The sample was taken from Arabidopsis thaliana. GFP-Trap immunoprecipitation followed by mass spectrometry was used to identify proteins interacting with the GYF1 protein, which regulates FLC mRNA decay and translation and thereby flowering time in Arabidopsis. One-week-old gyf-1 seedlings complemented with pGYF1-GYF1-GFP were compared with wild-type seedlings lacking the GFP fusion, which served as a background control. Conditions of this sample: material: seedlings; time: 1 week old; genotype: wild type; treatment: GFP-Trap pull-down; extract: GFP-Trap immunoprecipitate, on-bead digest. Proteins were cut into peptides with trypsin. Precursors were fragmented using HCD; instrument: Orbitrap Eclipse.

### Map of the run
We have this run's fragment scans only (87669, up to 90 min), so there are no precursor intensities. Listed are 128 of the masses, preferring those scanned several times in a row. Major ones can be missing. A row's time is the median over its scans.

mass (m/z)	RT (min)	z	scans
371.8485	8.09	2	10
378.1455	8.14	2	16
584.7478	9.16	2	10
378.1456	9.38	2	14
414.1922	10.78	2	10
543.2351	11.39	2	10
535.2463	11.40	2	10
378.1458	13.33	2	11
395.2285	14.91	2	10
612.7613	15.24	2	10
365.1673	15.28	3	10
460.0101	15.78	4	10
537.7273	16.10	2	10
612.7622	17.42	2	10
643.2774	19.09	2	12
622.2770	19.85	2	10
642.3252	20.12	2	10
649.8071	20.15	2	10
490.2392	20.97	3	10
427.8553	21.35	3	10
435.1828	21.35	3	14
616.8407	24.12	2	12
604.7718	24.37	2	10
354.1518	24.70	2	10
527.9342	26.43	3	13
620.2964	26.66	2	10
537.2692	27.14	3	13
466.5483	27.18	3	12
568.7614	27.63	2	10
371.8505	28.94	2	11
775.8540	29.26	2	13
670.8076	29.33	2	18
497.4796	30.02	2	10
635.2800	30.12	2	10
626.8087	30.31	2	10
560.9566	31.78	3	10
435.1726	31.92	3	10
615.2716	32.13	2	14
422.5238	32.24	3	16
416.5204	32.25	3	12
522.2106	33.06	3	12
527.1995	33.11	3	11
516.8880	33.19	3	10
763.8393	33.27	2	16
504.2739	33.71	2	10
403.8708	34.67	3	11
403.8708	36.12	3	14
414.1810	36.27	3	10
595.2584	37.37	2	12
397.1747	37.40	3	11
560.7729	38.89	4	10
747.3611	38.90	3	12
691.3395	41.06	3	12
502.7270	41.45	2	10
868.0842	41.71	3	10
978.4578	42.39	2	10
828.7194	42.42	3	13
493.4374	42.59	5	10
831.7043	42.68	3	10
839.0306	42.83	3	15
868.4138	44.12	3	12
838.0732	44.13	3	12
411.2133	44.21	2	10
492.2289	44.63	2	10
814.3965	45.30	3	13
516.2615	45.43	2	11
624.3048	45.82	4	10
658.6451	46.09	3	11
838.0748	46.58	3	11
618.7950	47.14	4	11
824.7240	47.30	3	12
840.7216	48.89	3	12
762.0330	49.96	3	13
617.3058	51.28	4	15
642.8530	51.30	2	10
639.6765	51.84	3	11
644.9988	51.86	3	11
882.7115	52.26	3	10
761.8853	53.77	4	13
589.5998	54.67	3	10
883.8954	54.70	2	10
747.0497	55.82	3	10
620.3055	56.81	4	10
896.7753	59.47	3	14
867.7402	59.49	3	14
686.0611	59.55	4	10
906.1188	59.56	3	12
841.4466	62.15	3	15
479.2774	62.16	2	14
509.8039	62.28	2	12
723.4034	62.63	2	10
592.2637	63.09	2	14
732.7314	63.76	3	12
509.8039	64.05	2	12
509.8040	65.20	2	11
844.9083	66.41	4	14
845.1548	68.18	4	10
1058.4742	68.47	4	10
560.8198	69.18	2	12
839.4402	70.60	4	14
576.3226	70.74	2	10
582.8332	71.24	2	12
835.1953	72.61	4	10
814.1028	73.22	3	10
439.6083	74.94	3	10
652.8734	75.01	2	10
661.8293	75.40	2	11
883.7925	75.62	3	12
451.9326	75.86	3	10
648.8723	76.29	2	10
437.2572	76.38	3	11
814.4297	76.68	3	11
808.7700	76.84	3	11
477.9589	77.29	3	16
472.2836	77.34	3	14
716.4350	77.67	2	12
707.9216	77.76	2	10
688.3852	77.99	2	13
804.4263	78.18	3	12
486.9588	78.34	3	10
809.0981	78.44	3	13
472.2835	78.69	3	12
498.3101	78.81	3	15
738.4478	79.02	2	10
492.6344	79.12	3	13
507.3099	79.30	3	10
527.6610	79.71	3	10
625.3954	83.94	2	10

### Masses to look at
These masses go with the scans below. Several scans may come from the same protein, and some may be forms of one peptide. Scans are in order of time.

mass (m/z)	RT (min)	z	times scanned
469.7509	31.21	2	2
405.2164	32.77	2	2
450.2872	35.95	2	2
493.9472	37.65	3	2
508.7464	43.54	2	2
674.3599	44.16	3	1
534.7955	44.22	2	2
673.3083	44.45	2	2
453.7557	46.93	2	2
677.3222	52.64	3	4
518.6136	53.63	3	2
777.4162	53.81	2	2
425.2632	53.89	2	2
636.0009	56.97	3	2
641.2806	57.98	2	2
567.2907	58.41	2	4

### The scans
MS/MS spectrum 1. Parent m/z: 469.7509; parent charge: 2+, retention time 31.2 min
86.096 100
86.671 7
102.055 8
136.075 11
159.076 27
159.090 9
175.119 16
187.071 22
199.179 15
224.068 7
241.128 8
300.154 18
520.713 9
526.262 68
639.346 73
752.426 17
Match: DAIITSYR
Match confidence: confident
Peaks accounted for: L/I immonium = 86.10 | Y immonium = 136.08 | a2 = 159.08 | y1 = 175.12 | b2 = 187.07 | b3 = 300.15 | y4 = 526.26 | y5 = 639.35 | y6 = 752.43

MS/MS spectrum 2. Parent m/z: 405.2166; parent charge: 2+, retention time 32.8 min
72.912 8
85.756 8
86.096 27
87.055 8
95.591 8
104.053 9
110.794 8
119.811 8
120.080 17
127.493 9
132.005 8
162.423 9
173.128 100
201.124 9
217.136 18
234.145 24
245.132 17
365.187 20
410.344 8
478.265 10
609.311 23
Match: SIMLMSK
Match confidence: confident
Peaks accounted for: L/I immonium = 86.10 | M immonium = 104.05 | a2 = 173.13 | b2 = 201.12 | internal-IM-CO = 217.14 | y2 = 234.15 | internal-IM = 245.13 | y3 = 365.19 | y4 = 478.27 | y5 = 609.31

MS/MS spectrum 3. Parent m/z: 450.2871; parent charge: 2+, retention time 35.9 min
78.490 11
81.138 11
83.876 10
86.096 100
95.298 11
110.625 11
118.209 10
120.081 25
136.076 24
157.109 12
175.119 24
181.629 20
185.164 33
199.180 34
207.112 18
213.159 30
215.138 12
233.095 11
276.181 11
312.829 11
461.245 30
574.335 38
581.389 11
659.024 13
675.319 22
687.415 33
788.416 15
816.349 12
Match: VLIIGATGR
Match confidence: probable
Peaks accounted for: L/I immonium = 86.10 | y1-H2O = 157.11 | y1 = 175.12 | a2 = 185.16 | b2 = 213.16 | y5 = 461.25 | y6 = 574.34 | y7 = 687.42

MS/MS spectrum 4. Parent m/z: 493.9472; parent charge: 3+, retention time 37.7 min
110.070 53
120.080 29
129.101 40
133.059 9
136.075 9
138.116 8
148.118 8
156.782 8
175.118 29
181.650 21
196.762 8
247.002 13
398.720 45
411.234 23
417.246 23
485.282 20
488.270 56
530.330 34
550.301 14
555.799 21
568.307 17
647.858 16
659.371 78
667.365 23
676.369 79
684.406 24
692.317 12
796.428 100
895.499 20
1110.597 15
Match: KGALNTVHEILER
Match confidence: confident
Peaks accounted for: H immonium = 110.07 | b3-H2O++ = 120.08 | y1 = 175.12 | y6++ = 398.72 | b8++ = 411.23 | y3 = 417.25 | precursor-NH3+++ = 488.27 | y4 = 530.33 | y9++ = 555.80 | b6-NH3 = 568.31 | y11++ = 647.86 | y5 = 659.37 | y12++ = 676.37 | b7 = 684.41 | y6 = 796.43 | y7 = 895.50 | y9 = 1110.60

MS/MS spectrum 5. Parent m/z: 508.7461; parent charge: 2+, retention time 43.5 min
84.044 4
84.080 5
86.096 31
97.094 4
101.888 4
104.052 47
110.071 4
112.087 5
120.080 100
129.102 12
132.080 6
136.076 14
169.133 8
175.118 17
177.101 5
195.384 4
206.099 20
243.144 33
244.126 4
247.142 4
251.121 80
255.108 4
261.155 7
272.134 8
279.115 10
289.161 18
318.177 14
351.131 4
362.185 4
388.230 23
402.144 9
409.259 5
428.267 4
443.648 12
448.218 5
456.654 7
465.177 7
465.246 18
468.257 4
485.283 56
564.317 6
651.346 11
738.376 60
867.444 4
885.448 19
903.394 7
Match: MFSSVFGNK
Match confidence: confident
Peaks accounted for: K-NH3 immonium = 84.08 | M immonium = 104.05 | F immonium = 120.08 | y1-H2O = 129.10 | y2-H2O = 243.14 | y2-NH3 = 244.13 | internal-VF = 247.14 | a2 = 251.12 | y2 = 261.16 | b2 = 279.12 | y3 = 318.18 | y4-NH3 = 448.22 | y4 = 465.25 | y5 = 564.32 | y6 = 651.35 | y7 = 738.38 | y8-H2O = 867.44 | y8 = 885.45

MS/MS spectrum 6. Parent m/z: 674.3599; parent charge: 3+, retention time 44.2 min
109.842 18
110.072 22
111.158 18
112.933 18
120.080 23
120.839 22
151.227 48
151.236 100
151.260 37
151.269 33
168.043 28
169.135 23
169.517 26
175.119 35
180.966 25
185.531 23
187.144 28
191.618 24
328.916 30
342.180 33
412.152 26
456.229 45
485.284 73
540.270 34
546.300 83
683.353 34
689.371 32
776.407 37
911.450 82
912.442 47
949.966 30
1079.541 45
Match: KPLSISDLSPAPMHGSNLR via the M+1 peak
Match confidence: probable
Peaks accounted for: H immonium = 110.07 | y1 = 175.12 | y6++ = 342.18 | y8++ = 456.23 | y10++ = 540.27 | y5 = 546.30 | y6 = 683.35 | y8 = 911.45 | y10 = 1079.54

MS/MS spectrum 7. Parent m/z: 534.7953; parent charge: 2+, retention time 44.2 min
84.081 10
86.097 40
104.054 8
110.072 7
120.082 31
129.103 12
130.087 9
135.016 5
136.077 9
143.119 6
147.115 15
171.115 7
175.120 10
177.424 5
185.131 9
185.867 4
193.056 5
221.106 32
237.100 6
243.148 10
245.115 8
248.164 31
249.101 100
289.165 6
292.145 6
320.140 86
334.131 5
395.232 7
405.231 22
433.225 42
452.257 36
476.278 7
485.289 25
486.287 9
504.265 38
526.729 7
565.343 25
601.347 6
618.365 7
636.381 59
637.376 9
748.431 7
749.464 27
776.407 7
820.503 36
Match: (-17.03)-QHALAIGFTK
Match confidence: confident
Peaks accounted for: K-NH3 immonium = 84.08 | L/I immonium = 86.10 | H immonium = 110.07 | F immonium = 120.08 | y1-H2O = 129.10 | y1-NH3 = 130.09 | internal-IG-CO = 143.12 | y1 = 147.12 | internal-IG = 171.12 | internal-AL = 185.13 | a2 = 221.11 | y2 = 248.16 | b2 = 249.10 | a3 = 292.15 | b3 = 320.14 | y3 = 395.23 | a4 = 405.23 | b4 = 433.23 | y4 = 452.26 | b5 = 504.27 | y5 = 565.34 | y6-H2O = 618.37 | y6 = 636.38 | y7 = 749.46 | y8 = 820.50

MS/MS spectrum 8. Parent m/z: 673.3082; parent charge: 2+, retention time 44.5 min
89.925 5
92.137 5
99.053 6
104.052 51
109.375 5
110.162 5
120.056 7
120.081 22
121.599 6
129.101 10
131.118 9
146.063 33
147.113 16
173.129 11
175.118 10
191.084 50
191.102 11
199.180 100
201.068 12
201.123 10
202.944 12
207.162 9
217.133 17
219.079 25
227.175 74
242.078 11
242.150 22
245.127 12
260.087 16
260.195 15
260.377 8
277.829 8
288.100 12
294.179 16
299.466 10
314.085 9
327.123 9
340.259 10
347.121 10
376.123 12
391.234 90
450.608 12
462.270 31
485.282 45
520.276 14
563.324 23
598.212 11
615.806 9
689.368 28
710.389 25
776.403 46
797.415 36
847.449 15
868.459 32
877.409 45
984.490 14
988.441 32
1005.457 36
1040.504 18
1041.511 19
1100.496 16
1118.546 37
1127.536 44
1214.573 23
Match: MSSGDASFTAPFK
Match confidence: confident
Peaks accounted for: M immonium = 104.05 | F immonium = 120.08 | y1-H2O = 129.10 | y1 = 147.11 | a2 = 191.08 | b2-H2O = 201.07 | b2 = 219.08 | internal-SGD-H2O = 242.08 | internal-SGD = 260.09 | b3-H2O = 288.10 | y2 = 294.18 | internal-SSGD = 347.12 | y3 = 391.23 | y4 = 462.27 | y5 = 563.32 | y6 = 710.39 | y7 = 797.42 | y8 = 868.46 | y10 = 1040.50 | y10 isotope = 1041.51 | y11 = 1127.54 | y12 = 1214.57

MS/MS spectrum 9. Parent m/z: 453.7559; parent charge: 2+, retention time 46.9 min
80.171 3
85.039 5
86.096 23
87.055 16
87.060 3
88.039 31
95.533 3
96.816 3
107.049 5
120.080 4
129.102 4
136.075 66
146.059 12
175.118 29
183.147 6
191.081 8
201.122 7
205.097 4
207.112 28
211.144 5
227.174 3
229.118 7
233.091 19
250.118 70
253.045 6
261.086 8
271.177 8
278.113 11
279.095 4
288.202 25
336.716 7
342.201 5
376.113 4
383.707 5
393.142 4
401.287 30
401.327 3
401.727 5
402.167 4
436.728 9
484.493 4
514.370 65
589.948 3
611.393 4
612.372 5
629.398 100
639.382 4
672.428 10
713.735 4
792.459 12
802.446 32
Match: NYDLLLR
Match confidence: confident
Peaks accounted for: L/I immonium = 86.10 | a1 = 87.06 | D immonium = 88.04 | Y immonium = 136.08 | y1 = 175.12 | internal-DL-CO = 201.12 | internal-LL = 227.17 | internal-DL = 229.12 | a2 = 250.12 | b2-NH3 = 261.09 | y2-NH3 = 271.18 | b2 = 278.11 | internal-YD = 279.10 | y2 = 288.20 | internal-DLL = 342.20 | b3-NH3 = 376.11 | b3 = 393.14 | y3 = 401.29 | y4 = 514.37 | y5-H2O = 611.39 | y5-NH3 = 612.37 | y5 = 629.40 | y6 = 792.46

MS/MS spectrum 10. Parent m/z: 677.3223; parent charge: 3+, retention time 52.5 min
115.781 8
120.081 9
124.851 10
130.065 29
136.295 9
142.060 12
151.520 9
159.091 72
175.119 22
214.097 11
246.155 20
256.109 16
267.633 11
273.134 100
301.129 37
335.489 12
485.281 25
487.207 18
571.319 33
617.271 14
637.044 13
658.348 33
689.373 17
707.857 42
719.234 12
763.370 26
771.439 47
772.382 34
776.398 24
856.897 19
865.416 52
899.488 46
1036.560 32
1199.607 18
Match: NWWEGSAYHQLSPVEAR
Match confidence: confident
Peaks accounted for: W immonium = 159.09 | y1 = 175.12 | y2 = 246.16 | a2 = 273.13 | b2 = 301.13 | b3 = 487.21 | y5 = 571.32 | y6 = 658.35 | y13++ = 707.86 | y14-H2O++ = 763.37 | y7 = 771.44 | y14++ = 772.38 | y15-NH3++ = 856.90 | y15++ = 865.42 | y8 = 899.49 | y9 = 1036.56 | y10 = 1199.61

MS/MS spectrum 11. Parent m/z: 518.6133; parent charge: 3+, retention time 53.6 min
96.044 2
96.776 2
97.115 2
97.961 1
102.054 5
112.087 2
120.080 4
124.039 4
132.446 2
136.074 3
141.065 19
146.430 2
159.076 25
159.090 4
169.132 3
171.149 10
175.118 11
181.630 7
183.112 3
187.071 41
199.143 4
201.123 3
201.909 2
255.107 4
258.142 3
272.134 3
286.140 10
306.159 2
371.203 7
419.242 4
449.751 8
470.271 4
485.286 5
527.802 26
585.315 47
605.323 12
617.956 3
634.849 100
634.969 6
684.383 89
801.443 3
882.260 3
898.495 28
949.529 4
Match: GEVVDRPPVWLMR
Match confidence: confident
Peaks accounted for: E immonium = 102.05 | R-NH3 immonium = 112.09 | a2 = 159.08 | W immonium = 159.09 | internal-VV-CO = 171.15 | y1 = 175.12 | b2 = 187.07 | internal-VV = 199.14 | a3 = 258.14 | internal-DR = 272.13 | b3 = 286.14 | y2 = 306.16 | internal-VDR = 371.20 | y3 = 419.24 | y7++ = 449.75 | internal-VVDR = 470.27 | y8++ = 527.80 | y9++ = 585.32 | y4 = 605.32 | y10++ = 634.85 | y11++ = 684.38 | y6 = 801.44 | y7 = 898.50

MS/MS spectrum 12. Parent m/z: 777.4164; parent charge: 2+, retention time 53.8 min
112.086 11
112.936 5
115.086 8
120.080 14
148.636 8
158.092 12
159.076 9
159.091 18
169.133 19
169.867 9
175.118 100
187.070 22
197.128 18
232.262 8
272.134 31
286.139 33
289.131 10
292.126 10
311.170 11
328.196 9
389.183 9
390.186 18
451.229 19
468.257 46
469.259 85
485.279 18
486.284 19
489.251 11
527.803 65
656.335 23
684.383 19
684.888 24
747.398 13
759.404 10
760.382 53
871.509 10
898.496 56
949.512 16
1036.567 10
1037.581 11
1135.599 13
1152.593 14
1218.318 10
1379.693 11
The same neutral mass as scan 11, in a different charge state and at about the same time. The peaks in common include scan 11's b2, b3, y1, y7, y8++ and y11++.
Match: GEVVDRPPVWLMR
Match confidence: confident
Peaks accounted for: R-NH3 immonium = 112.09 | y1-NH3 = 158.09 | a2 = 159.08 | W immonium = 159.09 | internal-PV-CO = 169.13 | y1 = 175.12 | b2 = 187.07 | internal-PV = 197.13 | internal-DR = 272.13 | b3 = 286.14 | y2-NH3 = 289.13 | internal-VDRP = 468.26 | y8++ = 527.80 | b6 = 656.34 | y11++ = 684.38 | y11++ isotope = 684.89 | y7 = 898.50 | b9 = 949.51 | y8-NH3 = 1037.58 | b10 = 1135.60 | y9-NH3 = 1152.59 | b12 = 1379.69

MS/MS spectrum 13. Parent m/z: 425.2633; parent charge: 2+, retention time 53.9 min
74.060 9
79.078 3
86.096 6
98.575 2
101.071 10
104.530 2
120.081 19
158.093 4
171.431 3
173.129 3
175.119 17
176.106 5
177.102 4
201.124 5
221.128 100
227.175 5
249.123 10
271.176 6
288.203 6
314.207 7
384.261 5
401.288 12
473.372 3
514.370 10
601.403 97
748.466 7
Match: TFSILLR
Match confidence: confident
Peaks accounted for: a1 = 74.06 | L/I immonium = 86.10 | F immonium = 120.08 | y1-NH3 = 158.09 | internal-SI-CO = 173.13 | y1 = 175.12 | internal-SI = 201.12 | a2 = 221.13 | internal-IL = 227.18 | b2 = 249.12 | y2-NH3 = 271.18 | y2 = 288.20 | internal-SIL = 314.21 | y3-NH3 = 384.26 | y3 = 401.29 | y4 = 514.37 | y5 = 601.40 | y6 = 748.47

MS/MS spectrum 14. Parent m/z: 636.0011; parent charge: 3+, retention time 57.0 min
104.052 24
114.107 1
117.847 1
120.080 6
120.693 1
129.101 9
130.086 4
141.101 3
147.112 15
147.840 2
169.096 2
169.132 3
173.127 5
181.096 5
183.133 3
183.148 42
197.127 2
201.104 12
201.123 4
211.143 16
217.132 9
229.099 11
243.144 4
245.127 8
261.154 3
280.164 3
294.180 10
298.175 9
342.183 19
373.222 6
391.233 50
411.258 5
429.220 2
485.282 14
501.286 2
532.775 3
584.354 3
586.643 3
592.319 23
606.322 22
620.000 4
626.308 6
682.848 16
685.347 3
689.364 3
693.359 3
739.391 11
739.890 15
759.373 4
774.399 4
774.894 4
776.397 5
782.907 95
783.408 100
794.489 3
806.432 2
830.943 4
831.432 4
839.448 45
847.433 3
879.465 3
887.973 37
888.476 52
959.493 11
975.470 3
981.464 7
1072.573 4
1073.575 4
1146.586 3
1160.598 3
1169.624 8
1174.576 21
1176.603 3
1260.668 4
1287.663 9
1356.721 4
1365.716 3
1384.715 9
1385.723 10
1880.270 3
Match: MPISLLNRPYDSQPFK
Match confidence: confident
Peaks accounted for: M immonium = 104.05 | F immonium = 120.08 | y1-H2O = 129.10 | y1-NH3 = 130.09 | y1 = 147.11 | internal-IS-CO = 173.13 | internal-PI-CO = 183.15 | a2 = 201.10 | internal-IS = 201.12 | internal-PI = 211.14 | internal-PF-CO = 217.13 | b2 = 229.10 | internal-PF = 245.13 | internal-PIS-H2O = 280.16 | y2 = 294.18 | internal-PIS = 298.18 | b3 = 342.18 | y3-H2O = 373.22 | y3 = 391.23 | internal-PISL = 411.26 | b4 = 429.22 | y15+++ = 592.32 | y5 = 606.32 | y10++ = 626.31 | y11++ = 682.85 | b12-H2O++ = 685.35 | y12++ = 739.39 | y12++ isotope = 739.89 | y13-NH3++ = 774.40 | y13-NH3++ isotope = 774.89 | y13++ = 782.91 | y13++ isotope = 783.41 | y14-NH3++ = 830.94 | y14++ = 839.45 | y15-NH3++ = 879.47 | y15++ = 887.97 | y15++ isotope = 888.48 | y8 = 981.46

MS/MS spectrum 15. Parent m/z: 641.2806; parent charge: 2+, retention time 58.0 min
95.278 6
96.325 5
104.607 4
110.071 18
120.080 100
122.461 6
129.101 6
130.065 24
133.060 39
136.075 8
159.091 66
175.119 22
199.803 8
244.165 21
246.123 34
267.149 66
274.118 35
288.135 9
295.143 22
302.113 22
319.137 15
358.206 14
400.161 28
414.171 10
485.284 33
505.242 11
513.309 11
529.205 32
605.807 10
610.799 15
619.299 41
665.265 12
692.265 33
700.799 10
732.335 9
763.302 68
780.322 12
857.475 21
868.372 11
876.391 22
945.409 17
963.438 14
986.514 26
Match: DFHEYAISWN
Match confidence: confident
Peaks accounted for: H immonium = 110.07 | F immonium = 120.08 | y1 = 133.06 | Y immonium = 136.08 | W immonium = 159.09 | internal-SW-CO = 246.12 | internal-SW = 274.12 | y2-NH3 = 302.11 | y2 = 319.14 | b3 = 400.16 | b4 = 529.21 | b5 = 692.27 | b6 = 763.30 | b7 = 876.39 | b8-H2O = 945.41 | b8 = 963.44

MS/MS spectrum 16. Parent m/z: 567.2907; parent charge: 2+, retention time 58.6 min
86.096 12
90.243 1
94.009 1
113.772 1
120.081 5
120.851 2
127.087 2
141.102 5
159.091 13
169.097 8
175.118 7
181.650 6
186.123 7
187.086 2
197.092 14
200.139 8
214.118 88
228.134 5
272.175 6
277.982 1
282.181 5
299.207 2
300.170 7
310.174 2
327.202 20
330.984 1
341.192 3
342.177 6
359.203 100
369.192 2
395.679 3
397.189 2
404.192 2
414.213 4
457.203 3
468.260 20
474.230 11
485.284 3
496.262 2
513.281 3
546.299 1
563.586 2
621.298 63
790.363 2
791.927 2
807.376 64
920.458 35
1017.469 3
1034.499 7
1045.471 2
Match: VNLWFDPSR
Match confidence: confident
Peaks accounted for: L/I immonium = 86.10 | F immonium = 120.08 | W immonium = 159.09 | y1 = 175.12 | a2 = 186.12 | b2-NH3 = 197.09 | internal-NL-CO = 200.14 | b2 = 214.12 | internal-NL = 228.13 | internal-LW-CO = 272.18 | a3 = 299.21 | internal-LW = 300.17 | b3-NH3 = 310.17 | b3 = 327.20 | y3-H2O = 341.19 | y3-NH3 = 342.18 | y3 = 359.20 | y6-NH3++ = 395.68 | y6++ = 404.19 | internal-NLW = 414.21 | y4-NH3 = 457.20 | y4 = 474.23 | a4 = 485.28 | b4 = 513.28 | y5 = 621.30 | y6 = 807.38 | y7 = 920.46 | y8-NH3 = 1017.47 | y8 = 1034.50

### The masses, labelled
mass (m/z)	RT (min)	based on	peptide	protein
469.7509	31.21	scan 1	DAIITSYR	IAR4
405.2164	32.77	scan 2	SIMLMSK	MAH20.13
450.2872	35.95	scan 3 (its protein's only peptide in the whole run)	VLIIGATGR	PLR3 (rests on one peptide)
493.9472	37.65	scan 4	KGALNTVHEILER	HISN1A
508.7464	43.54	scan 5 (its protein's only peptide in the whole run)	MFSSVFGNK	ARF3 (rests on one peptide)
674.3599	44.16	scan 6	KPLSISDLSPAPMHGSNLR via the M+1 peak	ADT3
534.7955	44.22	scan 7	(-17.03)-QHALAIGFTK	PUA domain-containing protein (A0A654E944)
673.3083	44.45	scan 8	MSSGDASFTAPFK	PRMT11
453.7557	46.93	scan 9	NYDLLLR	ADT3 (or a close relative)
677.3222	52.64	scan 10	NWWEGSAYHQLSPVEAR	XTH7
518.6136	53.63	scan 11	GEVVDRPPVWLMR	HEME2
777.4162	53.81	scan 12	GEVVDRPPVWLMR	HEME2
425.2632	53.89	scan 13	TFSILLR	REC1
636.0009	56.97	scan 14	MPISLLNRPYDSQPFK	REC1
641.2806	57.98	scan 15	DFHEYAISWN	XTH7
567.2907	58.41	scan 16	VNLWFDPSR	XTH7

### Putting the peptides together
- Scans 6 and 9: 2 peptides of Arogenate dehydratase 3, chloroplastic (ADT3, Q9ZUY3). These scans cover residues 104-122 and 182-188 of its 424 residues. 1 of the peptides could also come from a close relative.
- Scans 10, 15 and 16: 3 peptides of Probable xyloglucan endotransglucosylase/hydrolase protein 7 (XTH7, Q8LER3). These scans cover residues 141-159 and 245-261 of its 293 residues.
- Scans 13 and 14: 2 peptides of Protein REDUCED CHLOROPLAST COVERAGE 1 (REC1, F4HS99). These scans cover residues 1748-1754 and 1765-1780 of its 1797 residues.